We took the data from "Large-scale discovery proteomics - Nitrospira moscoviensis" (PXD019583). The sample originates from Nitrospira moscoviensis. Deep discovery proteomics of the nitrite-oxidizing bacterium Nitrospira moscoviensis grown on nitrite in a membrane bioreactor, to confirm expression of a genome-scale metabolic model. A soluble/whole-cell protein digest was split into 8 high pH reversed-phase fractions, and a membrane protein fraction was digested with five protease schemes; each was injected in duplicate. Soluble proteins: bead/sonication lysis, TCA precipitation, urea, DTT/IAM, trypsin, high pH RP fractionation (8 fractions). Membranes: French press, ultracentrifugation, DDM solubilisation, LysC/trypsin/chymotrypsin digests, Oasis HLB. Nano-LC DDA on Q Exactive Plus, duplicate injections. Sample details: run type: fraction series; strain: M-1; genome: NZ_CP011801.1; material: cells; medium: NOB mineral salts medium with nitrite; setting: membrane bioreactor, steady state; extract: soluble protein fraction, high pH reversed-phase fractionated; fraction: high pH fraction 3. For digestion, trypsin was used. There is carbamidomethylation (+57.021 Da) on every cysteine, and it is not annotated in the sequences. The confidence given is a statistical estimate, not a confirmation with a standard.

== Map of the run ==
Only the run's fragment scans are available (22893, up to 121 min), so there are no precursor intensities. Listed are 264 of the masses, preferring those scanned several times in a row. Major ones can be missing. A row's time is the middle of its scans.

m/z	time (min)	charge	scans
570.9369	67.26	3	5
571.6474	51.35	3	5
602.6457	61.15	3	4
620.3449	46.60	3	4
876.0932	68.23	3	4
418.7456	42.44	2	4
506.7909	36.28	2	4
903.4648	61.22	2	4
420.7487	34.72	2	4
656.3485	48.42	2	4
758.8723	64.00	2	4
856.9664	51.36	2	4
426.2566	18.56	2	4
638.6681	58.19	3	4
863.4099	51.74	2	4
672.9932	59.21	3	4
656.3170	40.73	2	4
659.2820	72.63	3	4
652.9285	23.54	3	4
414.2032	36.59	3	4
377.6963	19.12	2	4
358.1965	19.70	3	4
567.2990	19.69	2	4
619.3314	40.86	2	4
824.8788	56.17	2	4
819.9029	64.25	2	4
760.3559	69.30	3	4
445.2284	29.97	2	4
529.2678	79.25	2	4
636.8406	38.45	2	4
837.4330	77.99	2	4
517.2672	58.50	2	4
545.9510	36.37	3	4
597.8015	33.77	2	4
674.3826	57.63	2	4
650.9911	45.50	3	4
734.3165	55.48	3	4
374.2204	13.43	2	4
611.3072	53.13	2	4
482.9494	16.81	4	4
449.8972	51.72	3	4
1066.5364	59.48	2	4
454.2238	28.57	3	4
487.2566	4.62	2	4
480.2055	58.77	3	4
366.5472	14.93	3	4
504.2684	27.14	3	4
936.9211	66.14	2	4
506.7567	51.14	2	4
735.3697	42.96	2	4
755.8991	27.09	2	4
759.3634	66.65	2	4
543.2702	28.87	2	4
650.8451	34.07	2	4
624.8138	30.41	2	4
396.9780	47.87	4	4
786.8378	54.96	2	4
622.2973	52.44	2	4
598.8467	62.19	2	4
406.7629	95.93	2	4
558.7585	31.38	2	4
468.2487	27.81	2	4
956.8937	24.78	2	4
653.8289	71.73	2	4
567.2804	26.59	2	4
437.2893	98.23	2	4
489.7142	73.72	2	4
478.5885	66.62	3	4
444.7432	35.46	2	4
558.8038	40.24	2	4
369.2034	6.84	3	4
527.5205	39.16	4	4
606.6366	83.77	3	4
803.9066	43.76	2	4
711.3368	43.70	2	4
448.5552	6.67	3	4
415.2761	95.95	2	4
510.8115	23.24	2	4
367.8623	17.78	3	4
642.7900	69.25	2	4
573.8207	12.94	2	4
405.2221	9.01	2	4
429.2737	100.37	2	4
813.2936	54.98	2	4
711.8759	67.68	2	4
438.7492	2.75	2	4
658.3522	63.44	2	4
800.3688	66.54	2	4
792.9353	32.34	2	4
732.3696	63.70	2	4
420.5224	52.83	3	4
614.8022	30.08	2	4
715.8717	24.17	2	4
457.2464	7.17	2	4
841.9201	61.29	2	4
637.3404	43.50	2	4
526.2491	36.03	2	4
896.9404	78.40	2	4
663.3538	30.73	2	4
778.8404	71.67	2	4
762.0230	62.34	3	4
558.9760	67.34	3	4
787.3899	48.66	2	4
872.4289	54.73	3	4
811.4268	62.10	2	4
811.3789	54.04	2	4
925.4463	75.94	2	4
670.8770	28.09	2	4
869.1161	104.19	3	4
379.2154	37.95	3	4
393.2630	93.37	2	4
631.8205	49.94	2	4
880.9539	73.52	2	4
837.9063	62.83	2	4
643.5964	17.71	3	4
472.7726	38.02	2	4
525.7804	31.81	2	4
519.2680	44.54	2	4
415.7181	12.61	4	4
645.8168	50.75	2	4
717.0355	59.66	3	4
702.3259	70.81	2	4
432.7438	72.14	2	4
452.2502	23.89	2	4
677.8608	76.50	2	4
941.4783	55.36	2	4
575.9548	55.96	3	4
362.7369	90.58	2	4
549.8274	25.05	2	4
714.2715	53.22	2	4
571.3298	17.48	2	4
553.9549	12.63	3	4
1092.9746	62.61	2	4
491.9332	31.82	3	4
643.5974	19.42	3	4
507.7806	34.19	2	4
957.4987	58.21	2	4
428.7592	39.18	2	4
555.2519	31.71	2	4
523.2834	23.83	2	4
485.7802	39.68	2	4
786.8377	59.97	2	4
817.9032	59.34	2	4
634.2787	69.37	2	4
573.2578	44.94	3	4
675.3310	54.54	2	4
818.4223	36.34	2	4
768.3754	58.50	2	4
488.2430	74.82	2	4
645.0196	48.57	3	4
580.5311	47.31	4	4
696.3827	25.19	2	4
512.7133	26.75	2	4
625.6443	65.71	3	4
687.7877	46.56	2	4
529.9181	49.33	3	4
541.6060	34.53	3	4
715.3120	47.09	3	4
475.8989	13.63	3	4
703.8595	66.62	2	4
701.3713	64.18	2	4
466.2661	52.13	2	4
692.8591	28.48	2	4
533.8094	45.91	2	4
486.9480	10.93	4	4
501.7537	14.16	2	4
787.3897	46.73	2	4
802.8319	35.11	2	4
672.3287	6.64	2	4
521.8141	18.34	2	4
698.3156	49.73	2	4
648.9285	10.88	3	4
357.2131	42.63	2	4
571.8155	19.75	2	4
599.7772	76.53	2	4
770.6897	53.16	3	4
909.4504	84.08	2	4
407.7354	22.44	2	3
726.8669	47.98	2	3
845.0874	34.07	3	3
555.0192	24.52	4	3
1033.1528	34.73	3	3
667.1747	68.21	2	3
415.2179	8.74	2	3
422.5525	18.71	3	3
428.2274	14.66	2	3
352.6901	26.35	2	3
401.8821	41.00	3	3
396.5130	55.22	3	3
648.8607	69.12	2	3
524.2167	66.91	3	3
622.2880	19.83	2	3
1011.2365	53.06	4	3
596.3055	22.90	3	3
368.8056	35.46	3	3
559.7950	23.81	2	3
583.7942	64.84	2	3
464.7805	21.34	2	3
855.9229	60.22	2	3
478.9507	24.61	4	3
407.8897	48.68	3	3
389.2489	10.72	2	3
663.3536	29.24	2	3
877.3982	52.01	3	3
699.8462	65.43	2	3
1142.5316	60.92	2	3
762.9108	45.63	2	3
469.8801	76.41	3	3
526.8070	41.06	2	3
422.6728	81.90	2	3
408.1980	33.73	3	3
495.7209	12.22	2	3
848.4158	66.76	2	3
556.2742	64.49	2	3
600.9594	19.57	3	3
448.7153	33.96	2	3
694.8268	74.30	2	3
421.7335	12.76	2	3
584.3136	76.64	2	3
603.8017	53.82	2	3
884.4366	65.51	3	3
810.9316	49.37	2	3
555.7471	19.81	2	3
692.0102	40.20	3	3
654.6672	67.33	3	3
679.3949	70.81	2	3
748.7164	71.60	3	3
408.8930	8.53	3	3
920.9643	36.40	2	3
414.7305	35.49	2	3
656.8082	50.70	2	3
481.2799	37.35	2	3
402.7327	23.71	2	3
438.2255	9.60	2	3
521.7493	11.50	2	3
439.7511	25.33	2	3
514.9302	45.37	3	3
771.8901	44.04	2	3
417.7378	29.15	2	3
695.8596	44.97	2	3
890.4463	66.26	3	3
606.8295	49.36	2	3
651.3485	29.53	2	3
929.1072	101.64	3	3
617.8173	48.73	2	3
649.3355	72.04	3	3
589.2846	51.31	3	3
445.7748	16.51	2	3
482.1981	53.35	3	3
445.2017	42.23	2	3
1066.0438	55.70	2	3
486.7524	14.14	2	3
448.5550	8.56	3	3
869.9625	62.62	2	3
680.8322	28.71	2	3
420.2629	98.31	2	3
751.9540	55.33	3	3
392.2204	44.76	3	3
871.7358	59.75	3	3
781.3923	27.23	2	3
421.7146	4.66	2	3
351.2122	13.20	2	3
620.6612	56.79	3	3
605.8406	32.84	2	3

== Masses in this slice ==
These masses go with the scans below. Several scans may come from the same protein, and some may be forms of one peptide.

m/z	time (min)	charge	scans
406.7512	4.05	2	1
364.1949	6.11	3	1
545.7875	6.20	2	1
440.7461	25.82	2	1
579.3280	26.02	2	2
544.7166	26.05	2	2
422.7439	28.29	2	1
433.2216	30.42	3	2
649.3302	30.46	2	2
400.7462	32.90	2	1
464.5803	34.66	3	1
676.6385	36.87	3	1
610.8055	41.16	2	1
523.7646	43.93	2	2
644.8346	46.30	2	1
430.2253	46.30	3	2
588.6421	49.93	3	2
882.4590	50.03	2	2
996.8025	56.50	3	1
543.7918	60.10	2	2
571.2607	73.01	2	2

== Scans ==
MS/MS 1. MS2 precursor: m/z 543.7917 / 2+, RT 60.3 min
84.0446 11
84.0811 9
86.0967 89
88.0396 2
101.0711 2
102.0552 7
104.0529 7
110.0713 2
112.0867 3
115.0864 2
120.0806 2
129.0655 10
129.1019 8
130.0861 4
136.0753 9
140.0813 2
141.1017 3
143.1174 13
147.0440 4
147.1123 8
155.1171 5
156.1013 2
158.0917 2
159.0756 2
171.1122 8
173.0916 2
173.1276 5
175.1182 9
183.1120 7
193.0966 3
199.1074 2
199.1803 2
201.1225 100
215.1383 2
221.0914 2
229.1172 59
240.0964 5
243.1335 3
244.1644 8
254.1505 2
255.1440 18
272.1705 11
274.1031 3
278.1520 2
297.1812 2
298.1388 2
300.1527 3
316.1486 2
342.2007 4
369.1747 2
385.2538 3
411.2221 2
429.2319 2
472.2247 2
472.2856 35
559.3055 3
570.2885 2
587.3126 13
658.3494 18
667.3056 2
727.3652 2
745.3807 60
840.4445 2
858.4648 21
Fragment matches:
| m/z | ion |
|---|---|
| 175.12 | y1+ |
| 272.17 | y2+ |
| 385.25 | y3+ |
| 472.29 | y4+ |
| 587.31 | y5+ |
| 658.35 | y6+ |
| 745.38 | y7+ |
| 858.46 | y8+ |
| 229.12 | b2+ |
| 342.20 | b3+ |
| 429.23 | b4+ |
| 158.09 | y1-NH3+ |
| 255.14 | y2-NH3+ |
| 570.29 | y5-NH3+ |
| 727.37 | y7-H2O+ |
| 411.22 | b4-H2O+ |
| 88.04 | a1+ |
| 201.12 | a2+ |
| 159.08 | int. SA |
| 274.10 | int. SAD |
| 298.14 | int. DSL-H2O |
| 316.15 | int. DSL |
| 86.10 | immonium L/I |
| 112.09 | immonium R-NH3 |
Assignment: DLLSADSLPR
Assignment confidence: high, 99%

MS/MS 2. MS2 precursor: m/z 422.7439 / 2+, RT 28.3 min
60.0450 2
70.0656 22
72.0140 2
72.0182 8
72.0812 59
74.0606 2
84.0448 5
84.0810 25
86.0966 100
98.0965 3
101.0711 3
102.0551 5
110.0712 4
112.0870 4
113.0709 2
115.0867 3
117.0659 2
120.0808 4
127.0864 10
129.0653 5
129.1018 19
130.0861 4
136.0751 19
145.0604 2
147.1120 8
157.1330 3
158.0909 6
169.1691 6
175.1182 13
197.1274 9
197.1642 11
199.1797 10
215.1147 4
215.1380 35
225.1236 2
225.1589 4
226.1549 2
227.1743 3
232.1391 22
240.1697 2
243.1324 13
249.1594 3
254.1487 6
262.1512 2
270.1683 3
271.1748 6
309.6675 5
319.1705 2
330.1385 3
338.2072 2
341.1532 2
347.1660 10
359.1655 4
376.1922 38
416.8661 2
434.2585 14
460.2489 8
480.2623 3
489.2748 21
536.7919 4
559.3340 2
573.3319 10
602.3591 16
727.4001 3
Fragment matches:
| m/z | ion |
|---|---|
| 175.12 | y1+ |
| 232.14 | y2+ |
| 319.17 | y3+ |
| 376.19 | y4+ |
| 489.27 | y5+ |
| 602.36 | y6+ |
| 243.13 | b2+ |
| 158.09 | y1-NH3+ |
| 215.11 | y2-NH3+ |
| 359.17 | y4-NH3+ |
| 225.12 | b2-H2O+ |
| 338.21 | b3-H2O+ |
| 102.06 | a1+ |
| 215.14 | a2+ |
| 117.07 | int. GS-CO |
| 145.06 | int. GS |
| 199.18 | int. IL-CO |
| 227.17 | int. IL |
| 60.05 | immonium S |
| 84.04 | immonium E-H2O |
| 86.10 | immonium L/I |
| 112.09 | immonium R-NH3 |
Assignment: EILLGSGR
Assignment confidence: fairly high, 90%

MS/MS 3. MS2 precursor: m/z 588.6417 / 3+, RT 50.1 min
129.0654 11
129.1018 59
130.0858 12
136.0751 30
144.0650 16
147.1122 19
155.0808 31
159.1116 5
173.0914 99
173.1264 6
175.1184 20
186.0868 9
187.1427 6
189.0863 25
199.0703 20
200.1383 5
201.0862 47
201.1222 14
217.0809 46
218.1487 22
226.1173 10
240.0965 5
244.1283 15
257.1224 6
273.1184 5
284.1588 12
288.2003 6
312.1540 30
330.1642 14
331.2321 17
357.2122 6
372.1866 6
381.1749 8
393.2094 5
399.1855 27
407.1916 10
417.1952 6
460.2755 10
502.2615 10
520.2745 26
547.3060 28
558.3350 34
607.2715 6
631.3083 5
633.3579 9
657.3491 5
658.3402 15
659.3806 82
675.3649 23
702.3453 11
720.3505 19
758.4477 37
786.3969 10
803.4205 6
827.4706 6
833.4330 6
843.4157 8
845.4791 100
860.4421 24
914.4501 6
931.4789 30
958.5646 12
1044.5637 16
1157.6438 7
Fragment matches:
| m/z | ion |
|---|---|
| 147.11 | y1+ |
| 218.15 | y2+ |
| 331.23 | y3+ |
| 460.28 | y4+ |
| 547.31 | y5+ |
| 675.36 | y6+ |
| 803.42 | y7+ |
| 860.44 | y8+ |
| 931.48 | y9+ |
| 1044.56 | y10+ |
| 1157.64 | y11+ |
| 201.09 | b2+ |
| 607.27 | b5+ |
| 720.35 | b6+ |
| 833.43 | b7+ |
| 129.10 | y1-H2O+ |
| 130.09 | y1-NH3+ |
| 200.14 | y2-H2O+ |
| 201.12 | y2-NH3+ |
| 657.35 | y6-H2O+ |
| 658.34 | y6-NH3+ |
| 786.40 | y7-NH3+ |
| 393.21 | y7-H2O++ |
| 843.42 | y8-NH3+ |
| 914.45 | y9-NH3+ |
| 702.35 | b6-H2O+ |
| 173.09 | a2+ |
| 257.12 | int. AGQ |
| 357.21 | int. DKL |
| 407.19 | int. YDK |
| 520.27 | int. YDKL |
| 136.08 | immonium Y |
Assignment: AEYDKLIAGQQSELAK
Assignment confidence: high, 99%
Likely interfering peptide: DTISVTGNVLR, 2+, precursor 587.82. Ions: y1+ 175.12, b2+ 217.08, y2+ 288.20, b3+ 330.16, b4+ 417.20, y5+ 558.34, y6+ 659.38, y7+ 758.45, y8+ 845.48, y9+ 958.56

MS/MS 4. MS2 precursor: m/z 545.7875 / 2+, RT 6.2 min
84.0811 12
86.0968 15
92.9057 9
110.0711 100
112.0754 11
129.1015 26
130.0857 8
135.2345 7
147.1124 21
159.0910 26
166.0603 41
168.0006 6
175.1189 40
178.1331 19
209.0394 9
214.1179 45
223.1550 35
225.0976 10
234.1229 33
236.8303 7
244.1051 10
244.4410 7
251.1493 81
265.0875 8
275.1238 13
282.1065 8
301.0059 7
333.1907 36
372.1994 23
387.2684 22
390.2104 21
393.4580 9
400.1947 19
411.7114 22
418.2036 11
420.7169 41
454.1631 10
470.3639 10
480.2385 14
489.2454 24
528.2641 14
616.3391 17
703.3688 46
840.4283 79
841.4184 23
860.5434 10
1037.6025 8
Fragment matches:
| m/z | ion |
|---|---|
| 175.12 | y1+ |
| 387.27 | y3+ |
| 616.34 | y5+ |
| 703.37 | y6+ |
| 840.43 | y7+ |
| 420.72 | y7++ |
| 489.25 | y8++ |
| 251.15 | b2+ |
| 411.71 | y7-H2O++ |
| 480.24 | y8-H2O++ |
| 223.16 | a2+ |
| 225.10 | int. HS |
| 275.12 | int. HH |
| 454.16 | int. HSND |
| 86.10 | immonium L/I |
| 110.07 | immonium H |
Assignment: LHHSNDVLR
Assignment confidence: high, 99%

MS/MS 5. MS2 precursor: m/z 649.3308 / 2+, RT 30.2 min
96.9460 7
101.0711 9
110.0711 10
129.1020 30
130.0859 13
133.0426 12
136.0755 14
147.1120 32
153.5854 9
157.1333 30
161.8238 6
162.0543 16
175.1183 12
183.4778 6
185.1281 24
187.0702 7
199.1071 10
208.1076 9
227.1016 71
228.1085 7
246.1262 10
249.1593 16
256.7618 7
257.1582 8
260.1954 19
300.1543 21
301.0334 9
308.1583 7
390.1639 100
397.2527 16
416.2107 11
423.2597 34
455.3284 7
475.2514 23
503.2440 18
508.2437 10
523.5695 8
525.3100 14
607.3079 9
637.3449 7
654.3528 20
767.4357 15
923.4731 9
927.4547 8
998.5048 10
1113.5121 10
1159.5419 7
Fragment matches:
| m/z | ion |
|---|---|
| 147.11 | y1+ |
| 260.20 | y2+ |
| 397.25 | y3+ |
| 525.31 | y5+ |
| 654.35 | y6+ |
| 767.44 | y7+ |
| 927.45 | y8+ |
| 998.50 | y9+ |
| 185.13 | b2+ |
| 300.15 | b3+ |
| 129.10 | y1-H2O+ |
| 130.09 | y1-NH3+ |
| 157.13 | a2+ |
| 110.07 | immonium H |
| 133.04 | immonium C(cam) |
Assignment: IADACIEGAHLK
Assignment confidence: high, 99%

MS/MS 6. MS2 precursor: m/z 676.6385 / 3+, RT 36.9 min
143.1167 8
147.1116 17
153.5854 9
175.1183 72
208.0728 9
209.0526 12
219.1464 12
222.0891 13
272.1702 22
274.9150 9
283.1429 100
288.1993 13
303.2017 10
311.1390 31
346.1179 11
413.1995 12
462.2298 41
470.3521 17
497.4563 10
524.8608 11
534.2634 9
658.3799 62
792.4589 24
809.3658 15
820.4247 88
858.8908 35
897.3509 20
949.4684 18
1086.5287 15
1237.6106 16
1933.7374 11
Fragment matches: none
Assignment: no reliable match

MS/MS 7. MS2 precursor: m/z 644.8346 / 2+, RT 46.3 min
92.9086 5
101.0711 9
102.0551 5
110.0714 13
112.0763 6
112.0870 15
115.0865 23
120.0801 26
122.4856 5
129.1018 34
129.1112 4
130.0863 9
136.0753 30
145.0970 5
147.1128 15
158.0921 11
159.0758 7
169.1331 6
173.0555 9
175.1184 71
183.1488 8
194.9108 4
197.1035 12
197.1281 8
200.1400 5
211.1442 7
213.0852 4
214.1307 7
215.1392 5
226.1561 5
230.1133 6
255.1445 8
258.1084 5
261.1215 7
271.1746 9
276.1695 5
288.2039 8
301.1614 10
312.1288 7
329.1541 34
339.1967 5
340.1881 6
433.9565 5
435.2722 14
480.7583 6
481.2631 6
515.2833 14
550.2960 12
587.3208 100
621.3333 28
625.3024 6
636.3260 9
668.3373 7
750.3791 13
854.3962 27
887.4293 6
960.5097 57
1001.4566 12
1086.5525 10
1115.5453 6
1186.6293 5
Fragment matches:
| m/z | ion |
|---|---|
| 175.12 | y1+ |
| 288.20 | y2+ |
| 435.27 | y3+ |
| 621.33 | y5+ |
| 750.38 | y6+ |
| 960.51 | y8+ |
| 480.76 | y8++ |
| 587.32 | y10++ |
| 173.06 | b2+ |
| 329.15 | b3+ |
| 668.34 | b6+ |
| 854.40 | b8+ |
| 1001.46 | b9+ |
| 158.09 | y1-NH3+ |
| 271.17 | y2-NH3+ |
| 550.30 | y9-NH3++ |
| 312.13 | b3-NH3+ |
| 301.16 | a3+ |
| 636.33 | precursor-NH3++ |
| 183.15 | int. PL-CO |
| 211.14 | int. PL |
| 214.13 | int. GR |
| 340.19 | int. PLE |
| 102.06 | immonium E |
| 112.09 | immonium R-NH3 |
| 120.08 | immonium F |
| 481.26 | y8++ M+1 |
Assignment: DGRPLEGEFLR
Assignment confidence: high, 99%

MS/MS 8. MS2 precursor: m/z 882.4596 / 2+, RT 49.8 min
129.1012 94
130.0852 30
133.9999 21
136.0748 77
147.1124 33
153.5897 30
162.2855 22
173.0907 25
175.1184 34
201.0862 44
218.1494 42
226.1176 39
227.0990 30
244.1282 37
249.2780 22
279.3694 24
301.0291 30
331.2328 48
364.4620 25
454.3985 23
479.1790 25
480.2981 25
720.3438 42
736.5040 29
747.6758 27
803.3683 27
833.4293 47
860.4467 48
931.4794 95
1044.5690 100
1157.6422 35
Same neutral mass as scan 3, in a different charge state and at about the same time. Shared peaks include that scan's b7+, y1+, y2+, y3+, y8+, y9+, y10+ and y11+.
Fragment matches:
| m/z | ion |
|---|---|
| 147.11 | y1+ |
| 218.15 | y2+ |
| 331.23 | y3+ |
| 860.45 | y8+ |
| 931.48 | y9+ |
| 1044.57 | y10+ |
| 1157.64 | y11+ |
| 201.09 | b2+ |
| 479.18 | b4+ |
| 720.34 | b6+ |
| 833.43 | b7+ |
| 129.10 | y1-H2O+ |
| 130.09 | y1-NH3+ |
| 173.09 | a2+ |
| 244.13 | int. DK |
| 136.07 | immonium Y |
Assignment: AEYDKLIAGQQSELAK
Assignment confidence: high, 99%

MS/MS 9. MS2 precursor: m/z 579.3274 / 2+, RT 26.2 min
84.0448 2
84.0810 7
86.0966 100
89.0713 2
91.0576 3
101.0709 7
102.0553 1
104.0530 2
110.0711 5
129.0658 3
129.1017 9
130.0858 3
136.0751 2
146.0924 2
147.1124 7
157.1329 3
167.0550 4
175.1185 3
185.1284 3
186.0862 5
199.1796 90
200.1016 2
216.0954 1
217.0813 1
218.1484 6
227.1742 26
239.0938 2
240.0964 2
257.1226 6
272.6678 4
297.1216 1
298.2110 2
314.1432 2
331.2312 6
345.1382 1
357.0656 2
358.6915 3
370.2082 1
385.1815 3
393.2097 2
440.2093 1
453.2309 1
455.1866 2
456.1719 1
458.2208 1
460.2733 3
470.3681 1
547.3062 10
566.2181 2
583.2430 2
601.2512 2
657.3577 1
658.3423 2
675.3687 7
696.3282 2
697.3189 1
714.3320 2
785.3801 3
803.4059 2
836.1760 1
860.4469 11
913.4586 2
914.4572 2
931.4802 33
Against scan 3, this peptide measures about 606.26 Da lighter. The peaks in common include that scan's y1+, y2+, y3+, y4+, y5+, y6+, y8+ and y9+. Moved by the same mass: scan 3's b7+ to 227.17 (b2+ here).
Fragment matches:
| m/z | ion |
|---|---|
| 147.11 | y1+ |
| 218.15 | y2+ |
| 331.23 | y3+ |
| 460.27 | y4+ |
| 547.31 | y5+ |
| 675.37 | y6+ |
| 860.45 | y8+ |
| 931.48 | y9+ |
| 227.17 | b2+ |
| 298.21 | b3+ |
| 129.10 | y1-H2O+ |
| 130.09 | y1-NH3+ |
| 657.36 | y6-H2O+ |
| 658.34 | y6-NH3+ |
| 393.21 | y7-H2O++ |
| 913.46 | y9-H2O+ |
| 914.46 | y9-NH3+ |
| 199.18 | a2+ |
| 129.07 | int. AG |
| 157.13 | int. IA-CO |
| 185.13 | int. IA |
| 186.09 | int. GQ |
| 216.10 | int. QS |
| 217.08 | int. SE |
| 257.12 | int. QQ |
| 314.14 | int. GQQ |
| 345.14 | int. QSE |
| 370.21 | int. IAGQ |
| 385.18 | int. AGQQ |
| 458.22 | int. QSEL |
| 84.04 | immonium E-H2O |
| 84.08 | immonium K-NH3 |
| 86.10 | immonium L/I |
| 101.07 | immonium Q |
| 102.06 | immonium E |
Assignment: LIAGQQSELAK
Assignment confidence: high, 99%

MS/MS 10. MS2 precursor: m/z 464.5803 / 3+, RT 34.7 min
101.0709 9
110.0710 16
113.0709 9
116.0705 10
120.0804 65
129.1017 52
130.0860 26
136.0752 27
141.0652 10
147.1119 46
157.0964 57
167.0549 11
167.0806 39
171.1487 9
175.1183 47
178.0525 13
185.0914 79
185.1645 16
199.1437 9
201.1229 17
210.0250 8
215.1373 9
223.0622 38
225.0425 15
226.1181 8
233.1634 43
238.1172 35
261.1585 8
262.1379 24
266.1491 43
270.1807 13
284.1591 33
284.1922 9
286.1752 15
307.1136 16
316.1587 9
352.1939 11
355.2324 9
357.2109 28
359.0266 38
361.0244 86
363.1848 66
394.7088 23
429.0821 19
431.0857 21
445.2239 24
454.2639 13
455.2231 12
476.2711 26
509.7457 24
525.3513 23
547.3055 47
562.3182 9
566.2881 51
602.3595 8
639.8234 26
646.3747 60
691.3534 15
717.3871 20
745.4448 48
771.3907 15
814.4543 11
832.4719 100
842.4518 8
Fragment matches:
| m/z | ion |
|---|---|
| 175.12 | y1+ |
| 352.19 | y6++ |
| 445.22 | y8++ |
| 509.75 | y9++ |
| 566.29 | y10++ |
| 639.82 | y11++ |
| 261.16 | b2+ |
| 233.16 | a2+ |
| 120.08 | immonium F |
Assignment: LFLEGERAETAR
Assignment confidence: high, 99%

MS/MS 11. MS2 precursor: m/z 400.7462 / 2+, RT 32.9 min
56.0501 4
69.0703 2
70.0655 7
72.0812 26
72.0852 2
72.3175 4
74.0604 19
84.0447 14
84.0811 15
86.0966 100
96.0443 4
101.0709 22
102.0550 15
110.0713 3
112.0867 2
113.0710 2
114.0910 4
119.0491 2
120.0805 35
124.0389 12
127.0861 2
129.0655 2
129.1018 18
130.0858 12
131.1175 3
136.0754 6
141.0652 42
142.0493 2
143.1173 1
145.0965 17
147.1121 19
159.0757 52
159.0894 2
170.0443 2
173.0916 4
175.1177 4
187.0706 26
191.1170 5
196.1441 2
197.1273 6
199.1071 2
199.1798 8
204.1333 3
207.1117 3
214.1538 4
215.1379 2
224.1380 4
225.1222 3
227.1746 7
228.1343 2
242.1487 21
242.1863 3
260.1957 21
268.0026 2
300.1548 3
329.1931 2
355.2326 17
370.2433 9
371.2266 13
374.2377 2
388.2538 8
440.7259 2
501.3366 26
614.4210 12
Fragment matches:
| m/z | ion |
|---|---|
| 147.11 | y1+ |
| 260.20 | y2+ |
| 388.25 | y3+ |
| 501.34 | y4+ |
| 614.42 | y5+ |
| 187.07 | b2+ |
| 300.15 | b3+ |
| 129.10 | y1-H2O+ |
| 130.09 | y1-NH3+ |
| 242.19 | y2-H2O+ |
| 370.24 | y3-H2O+ |
| 371.23 | y3-NH3+ |
| 159.08 | a2+ |
| 199.18 | int. IL-CO |
| 214.15 | int. LQ-CO |
| 227.17 | int. IL |
| 242.15 | int. LQ |
| 355.23 | int. ILQ |
| 84.04 | immonium E-H2O |
| 84.08 | immonium K-NH3 |
| 86.10 | immonium L/I |
| 101.07 | immonium Q |
| 102.06 | immonium E |
Assignment: GEILQLK
Assignment confidence: high, 99%

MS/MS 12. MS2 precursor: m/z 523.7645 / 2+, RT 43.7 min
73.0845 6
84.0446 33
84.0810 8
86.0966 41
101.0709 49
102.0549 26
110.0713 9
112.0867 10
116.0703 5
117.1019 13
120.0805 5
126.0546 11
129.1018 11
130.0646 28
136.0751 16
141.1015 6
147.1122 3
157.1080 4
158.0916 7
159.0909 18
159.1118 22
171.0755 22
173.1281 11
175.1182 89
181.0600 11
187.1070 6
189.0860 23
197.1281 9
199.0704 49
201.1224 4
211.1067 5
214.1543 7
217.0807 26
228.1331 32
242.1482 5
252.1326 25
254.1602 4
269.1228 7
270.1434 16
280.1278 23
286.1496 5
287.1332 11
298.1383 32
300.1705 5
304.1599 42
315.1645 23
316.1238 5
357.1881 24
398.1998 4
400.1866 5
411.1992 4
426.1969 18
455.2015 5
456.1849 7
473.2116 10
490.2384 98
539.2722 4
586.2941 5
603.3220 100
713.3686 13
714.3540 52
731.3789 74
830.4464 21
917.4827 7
Fragment matches:
| m/z | ion |
|---|---|
| 175.12 | y1+ |
| 304.16 | y2+ |
| 490.24 | y3+ |
| 603.32 | y4+ |
| 731.38 | y5+ |
| 830.45 | y6+ |
| 917.48 | y7+ |
| 217.08 | b2+ |
| 157.11 | y1-H2O+ |
| 158.09 | y1-NH3+ |
| 286.15 | y2-H2O+ |
| 287.13 | y2-NH3+ |
| 473.21 | y3-NH3+ |
| 586.29 | y4-NH3+ |
| 713.37 | y5-H2O+ |
| 714.35 | y5-NH3+ |
| 357.19 | y5-H2O++ |
| 199.07 | b2-H2O+ |
| 298.14 | b3-H2O+ |
| 426.20 | b4-H2O+ |
| 102.05 | a1+ |
| 189.09 | a2+ |
| 159.11 | int. SV-CO |
| 187.11 | int. SV |
| 214.15 | int. QL-CO |
| 228.13 | int. VQ |
| 242.15 | int. QL |
| 300.17 | int. LW |
| 315.16 | int. SVQ |
| 84.04 | immonium E-H2O |
| 86.10 | immonium L/I |
| 101.07 | immonium Q |
| 112.09 | immonium R-NH3 |
| 159.09 | immonium W |
Assignment: ESVQLWER
Assignment confidence: high, 99%

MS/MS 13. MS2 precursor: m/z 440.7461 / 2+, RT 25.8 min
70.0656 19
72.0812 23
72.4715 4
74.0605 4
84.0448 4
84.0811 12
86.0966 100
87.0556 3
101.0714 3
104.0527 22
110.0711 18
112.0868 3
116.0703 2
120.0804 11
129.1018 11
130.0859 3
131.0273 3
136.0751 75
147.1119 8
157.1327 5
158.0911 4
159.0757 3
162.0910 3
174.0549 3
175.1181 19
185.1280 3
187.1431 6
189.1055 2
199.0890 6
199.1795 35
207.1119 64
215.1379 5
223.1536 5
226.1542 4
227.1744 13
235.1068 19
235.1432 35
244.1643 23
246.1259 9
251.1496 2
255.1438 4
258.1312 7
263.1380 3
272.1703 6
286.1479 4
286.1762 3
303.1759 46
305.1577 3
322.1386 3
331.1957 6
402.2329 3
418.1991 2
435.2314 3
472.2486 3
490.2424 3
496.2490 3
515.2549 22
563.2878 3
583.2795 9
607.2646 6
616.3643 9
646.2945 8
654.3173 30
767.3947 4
Fragment matches:
| m/z | ion |
|---|---|
| 175.12 | y1+ |
| 496.25 | y4+ |
| 583.28 | y5+ |
| 654.32 | y6+ |
| 767.39 | y7+ |
| 227.17 | b2+ |
| 158.09 | y1-NH3+ |
| 199.18 | a2+ |
| 322.14 | int. ASY |
| 86.10 | immonium L/I |
| 112.09 | immonium R-NH3 |
| 136.08 | immonium Y |
Assignment: LLASYASR
Assignment confidence: high, 99%

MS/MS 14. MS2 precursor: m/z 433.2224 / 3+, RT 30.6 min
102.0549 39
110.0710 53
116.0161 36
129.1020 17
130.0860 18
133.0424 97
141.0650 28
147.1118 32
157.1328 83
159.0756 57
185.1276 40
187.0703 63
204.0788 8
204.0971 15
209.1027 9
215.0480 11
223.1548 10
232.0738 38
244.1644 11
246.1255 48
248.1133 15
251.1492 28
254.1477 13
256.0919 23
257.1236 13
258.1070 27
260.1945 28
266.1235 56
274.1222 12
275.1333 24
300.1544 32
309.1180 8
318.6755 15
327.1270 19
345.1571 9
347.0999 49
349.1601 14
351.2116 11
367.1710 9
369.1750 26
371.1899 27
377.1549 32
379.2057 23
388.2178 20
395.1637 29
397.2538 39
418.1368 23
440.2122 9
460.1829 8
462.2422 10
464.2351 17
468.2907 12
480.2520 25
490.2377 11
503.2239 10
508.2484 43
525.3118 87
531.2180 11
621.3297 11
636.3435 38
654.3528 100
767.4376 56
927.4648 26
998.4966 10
Same neutral mass as scan 5, at another charge and at about the same time. The peaks in common include that scan's y1+, y2+, y3+, y5+, y6+, y7+, y8+ and y9+.
Fragment matches:
| m/z | ion |
|---|---|
| 147.11 | y1+ |
| 260.19 | y2+ |
| 397.25 | y3+ |
| 468.29 | y4+ |
| 525.31 | y5+ |
| 654.35 | y6+ |
| 767.44 | y7+ |
| 927.46 | y8+ |
| 464.24 | y8++ |
| 998.50 | y9+ |
| 185.13 | b2+ |
| 300.15 | b3+ |
| 371.19 | b4+ |
| 531.22 | b5+ |
| 129.10 | y1-H2O+ |
| 130.09 | y1-NH3+ |
| 636.34 | y6-H2O+ |
| 318.68 | y6-H2O++ |
| 157.13 | a2+ |
| 503.22 | a5+ |
| 258.11 | int. ADA |
| 266.12 | int. GAH |
| 345.16 | int. ACI |
| 347.10 | int. DAC |
| 379.21 | int. GAHL |
| 395.16 | int. EGAH |
| 418.14 | int. ADAC |
| 460.18 | int. DACI |
| 102.05 | immonium E |
| 110.07 | immonium H |
| 133.04 | immonium C(cam) |
Assignment: IADACIEGAHLK
Assignment confidence: high, 99%

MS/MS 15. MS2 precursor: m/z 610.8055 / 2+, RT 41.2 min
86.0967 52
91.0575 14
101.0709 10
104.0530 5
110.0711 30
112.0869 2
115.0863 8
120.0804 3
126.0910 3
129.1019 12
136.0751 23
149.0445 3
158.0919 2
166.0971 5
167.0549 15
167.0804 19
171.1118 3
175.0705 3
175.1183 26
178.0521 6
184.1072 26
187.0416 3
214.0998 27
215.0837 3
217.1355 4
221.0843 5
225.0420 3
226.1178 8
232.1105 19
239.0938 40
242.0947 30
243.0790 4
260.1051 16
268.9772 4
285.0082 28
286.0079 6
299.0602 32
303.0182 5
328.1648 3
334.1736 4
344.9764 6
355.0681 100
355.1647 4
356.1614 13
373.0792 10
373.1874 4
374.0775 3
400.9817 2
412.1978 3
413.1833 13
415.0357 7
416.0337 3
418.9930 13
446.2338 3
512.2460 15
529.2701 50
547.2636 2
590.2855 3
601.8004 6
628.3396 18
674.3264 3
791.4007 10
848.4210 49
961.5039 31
Fragment matches:
| m/z | ion |
|---|---|
| 175.12 | y1+ |
| 529.27 | y4+ |
| 628.34 | y5+ |
| 791.40 | y6+ |
| 848.42 | y7+ |
| 961.50 | y8+ |
| 260.11 | b2+ |
| 373.19 | b3+ |
| 158.09 | y1-NH3+ |
| 512.25 | y4-NH3+ |
| 242.09 | b2-H2O+ |
| 243.08 | b2-NH3+ |
| 356.16 | b3-NH3+ |
| 412.20 | b4-H2O+ |
| 413.18 | b4-NH3+ |
| 674.33 | b6-H2O+ |
| 101.07 | a1+ |
| 232.11 | a2+ |
| 601.80 | precursor-H2O++ |
| 171.11 | int. IG |
| 226.12 | int. PQ |
| 334.17 | int. IGY |
| 86.10 | immonium L/I |
| 104.05 | immonium M |
| 112.09 | immonium R-NH3 |
| 136.08 | immonium Y |
Assignment: QMIGYVPQER
Assignment confidence: high, 99%

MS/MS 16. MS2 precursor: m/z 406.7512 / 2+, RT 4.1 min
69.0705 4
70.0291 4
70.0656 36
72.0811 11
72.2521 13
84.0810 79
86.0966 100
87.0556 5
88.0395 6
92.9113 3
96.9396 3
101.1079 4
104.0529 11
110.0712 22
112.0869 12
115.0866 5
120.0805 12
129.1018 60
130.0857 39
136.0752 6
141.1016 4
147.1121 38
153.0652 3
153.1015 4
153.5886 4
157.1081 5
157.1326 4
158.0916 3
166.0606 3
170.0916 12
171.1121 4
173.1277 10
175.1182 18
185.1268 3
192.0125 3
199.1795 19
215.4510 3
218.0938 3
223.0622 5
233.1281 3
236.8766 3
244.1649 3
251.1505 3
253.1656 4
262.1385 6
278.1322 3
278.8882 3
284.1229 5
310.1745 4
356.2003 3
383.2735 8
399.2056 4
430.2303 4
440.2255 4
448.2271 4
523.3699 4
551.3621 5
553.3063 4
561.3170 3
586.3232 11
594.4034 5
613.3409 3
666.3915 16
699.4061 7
Fragment matches:
| m/z | ion |
|---|---|
| 147.11 | y1+ |
| 262.14 | y2+ |
| 430.23 | y4+ |
| 586.32 | y5+ |
| 699.41 | y6+ |
| 383.27 | b3+ |
| 551.36 | b5+ |
| 666.39 | b6+ |
| 129.10 | y1-H2O+ |
| 130.09 | y1-NH3+ |
| 199.18 | a2+ |
| 523.37 | a5+ |
| 284.12 | int. PAD |
| 440.23 | int. RPAD |
| 70.07 | immonium P |
| 84.08 | immonium K-NH3 |
| 86.10 | immonium L/I |
| 88.04 | immonium D |
| 101.11 | immonium K |
| 112.09 | immonium R-NH3 |
Assignment: LIRPADK
Assignment confidence: high, 98%

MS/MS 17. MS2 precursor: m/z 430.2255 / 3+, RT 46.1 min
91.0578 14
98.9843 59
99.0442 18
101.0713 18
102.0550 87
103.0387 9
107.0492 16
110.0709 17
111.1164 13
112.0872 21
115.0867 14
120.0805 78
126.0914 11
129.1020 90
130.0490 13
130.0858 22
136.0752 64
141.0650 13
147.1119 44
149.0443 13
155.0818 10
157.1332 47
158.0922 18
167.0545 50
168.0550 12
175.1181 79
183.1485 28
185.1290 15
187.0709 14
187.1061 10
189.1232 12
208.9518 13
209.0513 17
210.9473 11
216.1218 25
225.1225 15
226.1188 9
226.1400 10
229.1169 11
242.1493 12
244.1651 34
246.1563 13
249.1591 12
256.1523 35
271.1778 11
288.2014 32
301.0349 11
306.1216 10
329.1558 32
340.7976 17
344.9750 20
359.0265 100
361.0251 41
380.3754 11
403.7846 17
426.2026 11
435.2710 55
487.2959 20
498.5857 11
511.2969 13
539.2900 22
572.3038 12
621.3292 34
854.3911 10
Same neutral mass as scan 7, in a different charge state and at about the same time. Shared peaks include scan 7's b3+, b8+, y1+, y2+, y3+ and y5+.
Fragment matches:
| m/z | ion |
|---|---|
| 175.12 | y1+ |
| 288.20 | y2+ |
| 435.27 | y3+ |
| 621.33 | y5+ |
| 329.16 | b3+ |
| 426.20 | b4+ |
| 539.29 | b5+ |
| 854.39 | b8+ |
| 158.09 | y1-NH3+ |
| 271.18 | y2-NH3+ |
| 511.30 | a5+ |
| 102.06 | immonium E |
| 112.09 | immonium R-NH3 |
| 120.08 | immonium F |
Assignment: DGRPLEGEFLR
Assignment confidence: high, 99%

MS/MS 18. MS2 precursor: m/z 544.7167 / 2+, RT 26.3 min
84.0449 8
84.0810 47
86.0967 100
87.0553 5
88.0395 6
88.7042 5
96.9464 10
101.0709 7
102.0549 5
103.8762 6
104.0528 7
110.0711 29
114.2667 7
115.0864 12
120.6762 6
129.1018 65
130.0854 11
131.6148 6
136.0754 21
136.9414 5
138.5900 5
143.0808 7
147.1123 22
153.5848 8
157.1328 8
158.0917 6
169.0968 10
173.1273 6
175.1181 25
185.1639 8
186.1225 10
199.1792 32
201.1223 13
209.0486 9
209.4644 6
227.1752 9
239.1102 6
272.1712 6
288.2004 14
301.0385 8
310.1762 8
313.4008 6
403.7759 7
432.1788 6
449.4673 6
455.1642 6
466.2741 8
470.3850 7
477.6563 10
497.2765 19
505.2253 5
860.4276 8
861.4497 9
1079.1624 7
Fragment matches: none
Assignment: no confident match

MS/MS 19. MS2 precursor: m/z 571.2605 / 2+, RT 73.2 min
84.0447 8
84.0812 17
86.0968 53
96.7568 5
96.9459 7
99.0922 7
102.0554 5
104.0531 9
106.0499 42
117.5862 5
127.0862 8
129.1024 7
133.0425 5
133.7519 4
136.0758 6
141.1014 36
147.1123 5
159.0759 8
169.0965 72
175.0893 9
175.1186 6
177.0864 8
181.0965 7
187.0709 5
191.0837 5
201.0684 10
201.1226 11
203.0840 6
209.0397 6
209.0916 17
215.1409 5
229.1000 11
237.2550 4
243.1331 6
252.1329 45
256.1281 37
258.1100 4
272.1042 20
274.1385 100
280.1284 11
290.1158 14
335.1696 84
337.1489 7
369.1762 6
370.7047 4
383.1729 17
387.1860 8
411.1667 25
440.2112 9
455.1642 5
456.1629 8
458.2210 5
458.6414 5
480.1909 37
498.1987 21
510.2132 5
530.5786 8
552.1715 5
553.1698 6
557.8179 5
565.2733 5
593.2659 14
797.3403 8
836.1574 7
Fragment matches:
| m/z | ion |
|---|---|
| 106.05 | y1+ |
| 177.09 | y2+ |
| 274.14 | y3+ |
| 209.09 | b2+ |
| 280.13 | b3+ |
| 411.17 | b4+ |
| 498.20 | b5+ |
| 797.34 | b8+ |
| 159.08 | y2-H2O+ |
| 256.13 | y3-H2O+ |
| 191.08 | b2-H2O+ |
| 480.19 | b5-H2O+ |
| 593.27 | b6-H2O+ |
| 84.04 | a1+ |
| 181.10 | a2+ |
| 252.13 | a3+ |
| 383.17 | a4+ |
| 141.10 | int. PA-CO |
| 169.10 | int. PA |
| 175.09 | int. AM-CO |
| 187.07 | int. EG |
| 201.12 | int. SL |
| 203.08 | int. AM |
| 243.13 | int. LE |
| 258.11 | int. EGA |
| 272.10 | int. AMS-H2O |
| 290.12 | int. AMS |
| 387.19 | int. SLEG |
| 86.10 | immonium L/I |
| 102.06 | immonium E |
| 104.05 | immonium M |
Assignment: [Gln->pyro-Glu]-QPAMSLEGAPAS
Assignment confidence: high, 99%

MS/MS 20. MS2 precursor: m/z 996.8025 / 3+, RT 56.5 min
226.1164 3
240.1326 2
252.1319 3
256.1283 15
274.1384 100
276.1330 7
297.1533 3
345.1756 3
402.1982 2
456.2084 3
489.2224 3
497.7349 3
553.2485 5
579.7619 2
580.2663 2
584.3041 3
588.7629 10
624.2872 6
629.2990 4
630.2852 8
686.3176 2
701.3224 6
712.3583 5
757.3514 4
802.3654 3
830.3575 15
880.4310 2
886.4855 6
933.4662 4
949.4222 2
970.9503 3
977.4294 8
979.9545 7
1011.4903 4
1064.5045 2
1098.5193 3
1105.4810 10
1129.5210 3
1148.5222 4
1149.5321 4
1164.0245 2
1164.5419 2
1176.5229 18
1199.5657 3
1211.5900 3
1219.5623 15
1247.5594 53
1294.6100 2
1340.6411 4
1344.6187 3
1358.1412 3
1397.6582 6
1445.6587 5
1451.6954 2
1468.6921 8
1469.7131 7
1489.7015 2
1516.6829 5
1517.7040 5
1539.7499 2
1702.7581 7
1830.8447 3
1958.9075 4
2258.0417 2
Fragment matches:
| m/z | ion |
|---|---|
| 274.14 | y3+ |
| 345.18 | y4+ |
| 402.20 | y5+ |
| 630.29 | b5+ |
| 701.32 | b6+ |
| 830.36 | b7+ |
| 977.43 | b8+ |
| 489.22 | b8++ |
| 1105.48 | b9+ |
| 553.25 | b9++ |
| 1176.52 | b10+ |
| 588.76 | b10++ |
| 1247.56 | b11+ |
| 624.29 | b11++ |
| 1344.62 | b12+ |
| 1445.66 | b13+ |
| 1516.68 | b14+ |
| 1702.76 | b16+ |
| 1830.84 | b17+ |
| 1958.91 | b18+ |
| 979.95 | b18++ |
| 2258.04 | b21+ |
| 1129.52 | b21++ |
| 1358.14 | b26++ |
| 256.13 | y3-H2O+ |
| 1397.66 | y14-H2O+ |
| 933.47 | y20-H2O++ |
| 579.76 | b10-H2O++ |
| 970.95 | b18-H2O++ |
| 1164.02 | b22-H2O++ |
| 1164.54 | b22-NH3++ |
| 802.37 | a7+ |
| 1148.52 | a10+ |
| 1219.56 | a11+ |
| 226.12 | int. QP |
| 240.13 | int. AAP |
| 276.13 | int. FQ |
| 297.15 | int. QPA |
| 456.21 | int. PTAGE |
| 584.30 | int. PTAGEK |
| 580.27 | b10-H2O++ M+1 |
| 1149.53 | a10+ M+1 |
Assignment: SQREEAEFQAAPTAGEKQPAMSLEGAPAS
Assignment confidence: high, 99%

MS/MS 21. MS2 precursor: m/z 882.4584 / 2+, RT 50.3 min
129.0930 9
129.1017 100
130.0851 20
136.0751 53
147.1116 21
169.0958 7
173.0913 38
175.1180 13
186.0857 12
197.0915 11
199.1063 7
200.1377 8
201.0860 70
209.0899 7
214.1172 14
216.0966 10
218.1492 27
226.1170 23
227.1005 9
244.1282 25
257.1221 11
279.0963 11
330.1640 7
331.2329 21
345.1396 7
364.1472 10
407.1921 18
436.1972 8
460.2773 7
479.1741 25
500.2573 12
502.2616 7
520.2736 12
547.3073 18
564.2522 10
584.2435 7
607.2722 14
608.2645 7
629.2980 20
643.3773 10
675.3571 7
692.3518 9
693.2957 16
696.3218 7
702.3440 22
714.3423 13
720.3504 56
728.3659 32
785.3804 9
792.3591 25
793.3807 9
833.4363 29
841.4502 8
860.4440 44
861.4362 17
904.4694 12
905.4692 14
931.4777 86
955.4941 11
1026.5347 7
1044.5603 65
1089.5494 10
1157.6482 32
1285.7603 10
Same neutral mass as scan 3, at another charge and at about the same time. Shared peaks include that scan's y3+, y4+, y5+, y6+, y8+, y9+, y10+ and y11+.
Fragment matches:
| m/z | ion |
|---|---|
| 147.11 | y1+ |
| 218.15 | y2+ |
| 331.23 | y3+ |
| 460.28 | y4+ |
| 547.31 | y5+ |
| 675.36 | y6+ |
| 860.44 | y8+ |
| 931.48 | y9+ |
| 1044.56 | y10+ |
| 1157.65 | y11+ |
| 1285.76 | y12+ |
| 643.38 | y12++ |
| 201.09 | b2+ |
| 364.15 | b3+ |
| 479.17 | b4+ |
| 607.27 | b5+ |
| 720.35 | b6+ |
| 833.44 | b7+ |
| 904.47 | b8+ |
| 1089.55 | b10+ |
| 129.10 | y1-H2O+ |
| 130.09 | y1-NH3+ |
| 200.14 | y2-H2O+ |
| 702.34 | b6-H2O+ |
| 173.09 | a2+ |
| 186.09 | int. GQ |
| 216.10 | int. QS |
| 244.13 | int. DK |
| 257.12 | int. QQ |
| 279.10 | int. YD |
| 330.16 | int. SEL |
| 345.14 | int. QSE |
| 407.19 | int. YDK |
| 520.27 | int. YDKL |
| 136.08 | immonium Y |
| 905.47 | b8+ M+1 |
Assignment: AEYDKLIAGQQSELAK
Assignment confidence: high, 99%

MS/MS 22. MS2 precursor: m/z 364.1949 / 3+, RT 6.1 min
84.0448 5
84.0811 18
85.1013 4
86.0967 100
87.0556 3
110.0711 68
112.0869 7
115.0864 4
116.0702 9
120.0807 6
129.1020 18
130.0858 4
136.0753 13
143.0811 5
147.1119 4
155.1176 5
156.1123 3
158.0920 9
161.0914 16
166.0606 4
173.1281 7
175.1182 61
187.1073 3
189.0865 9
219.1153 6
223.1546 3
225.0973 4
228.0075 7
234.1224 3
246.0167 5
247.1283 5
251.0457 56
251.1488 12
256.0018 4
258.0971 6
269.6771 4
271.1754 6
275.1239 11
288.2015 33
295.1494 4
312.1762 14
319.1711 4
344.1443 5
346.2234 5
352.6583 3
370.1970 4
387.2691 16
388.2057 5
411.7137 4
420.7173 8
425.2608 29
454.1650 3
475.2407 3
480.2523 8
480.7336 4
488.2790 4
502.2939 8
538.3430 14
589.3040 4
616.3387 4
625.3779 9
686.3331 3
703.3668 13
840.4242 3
Same neutral mass as scan 4, in a different charge state and at about the same time. Shared peaks include that scan's b2+, y1+, y3+, y5+, y6+, y7+ and y7++.
Fragment matches:
| m/z | ion |
|---|---|
| 175.12 | y1+ |
| 288.20 | y2+ |
| 387.27 | y3+ |
| 502.29 | y4+ |
| 616.34 | y5+ |
| 703.37 | y6+ |
| 840.42 | y7+ |
| 420.72 | y7++ |
| 251.15 | b2+ |
| 388.21 | b3+ |
| 475.24 | b4+ |
| 295.15 | b5++ |
| 352.66 | b6++ |
| 158.09 | y1-NH3+ |
| 271.18 | y2-NH3+ |
| 686.33 | y6-NH3+ |
| 411.71 | y7-H2O++ |
| 480.73 | y8-NH3++ |
| 370.20 | b3-H2O+ |
| 344.14 | b6-NH3++ |
| 223.15 | a2+ |
| 225.10 | int. HS |
| 247.13 | int. HH-CO |
| 275.12 | int. HH |
| 454.17 | int. HSND |
| 86.10 | immonium L/I |
| 87.06 | immonium N |
| 110.07 | immonium H |
| 112.09 | immonium R-NH3 |
Assignment: LHHSNDVLR
Assignment confidence: high, 99%

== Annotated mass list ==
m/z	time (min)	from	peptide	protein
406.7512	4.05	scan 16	LIRPADK	AmmeMemoRadiSam system protein B (A0A0K2GFQ7)
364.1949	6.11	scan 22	LHHSNDVLR	histidine kinase (A0A0K2GE31)
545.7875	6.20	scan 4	LHHSNDVLR	histidine kinase (A0A0K2GE31)
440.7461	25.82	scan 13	LLASYASR	histidine kinase (A0A0K2GE31)
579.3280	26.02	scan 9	LIAGQQSELAK	Uncharacterized protein (A0A0K2G9N3)
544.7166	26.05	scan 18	unassigned	-
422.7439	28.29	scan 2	EILLGSGR	AmmeMemoRadiSam system protein B (A0A0K2GFQ7)
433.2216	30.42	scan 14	IADACIEGAHLK	rpsB
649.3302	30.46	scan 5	IADACIEGAHLK	rpsB
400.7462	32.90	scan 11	GEILQLK	histidine kinase (A0A0K2GE31)
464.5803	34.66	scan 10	LFLEGERAETAR	AmmeMemoRadiSam system protein B (A0A0K2GFQ7)
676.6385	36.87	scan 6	unassigned	-
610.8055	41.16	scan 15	QMIGYVPQER	drrA
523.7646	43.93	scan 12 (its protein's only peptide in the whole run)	ESVQLWER	Putative Peptidase M48, Ste24p (A0A0K2G8I6) (rests on one peptide)
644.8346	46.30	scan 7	DGRPLEGEFLR	histidine kinase (A0A0K2GE31)
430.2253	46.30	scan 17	DGRPLEGEFLR	histidine kinase (A0A0K2GE31)
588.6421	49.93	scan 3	AEYDKLIAGQQSELAK	Uncharacterized protein (A0A0K2G9N3)
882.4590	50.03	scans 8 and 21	AEYDKLIAGQQSELAK	Uncharacterized protein (A0A0K2G9N3)
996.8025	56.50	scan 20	SQREEAEFQAAPTAGEKQPAMSLEGAPAS	rpsB
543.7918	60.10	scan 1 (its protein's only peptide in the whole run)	DLLSADSLPR	Farnesyl-diphosphate farnesyltransferase (A0A0K2G9E9) (rests on one peptide)
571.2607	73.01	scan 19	[Gln->pyro-Glu]-QPAMSLEGAPAS	rpsB

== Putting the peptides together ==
- Scans 2, 10 and 16: 3 peptides of AmmeMemoRadiSam system protein B (NITMOv2_3296, A0A0K2GFQ7). These scans cover residues 94-105, 300-307 and 382-388 of its 414 residues.
- Scans 3, 8, 9 and 21: 2 peptides of Uncharacterized protein (NITMOv2_1138, A0A0K2G9N3). These scans cover residues 65-80 of its 127 residues.
- Scans 4, 7, 11, 13, 17 and 22: 4 peptides of histidine kinase (NITMOv2_2703, A0A0K2GE31). These scans cover residues 149-159, 247-253, 1250-1257 and 1969-1977 of its 2099 residues.
- Scans 5, 14, 19 and 20: 3 peptides of Small ribosomal subunit protein uS2 (rpsB, A0A0K2GB56). These scans cover residues 217-257 of its 257 residues.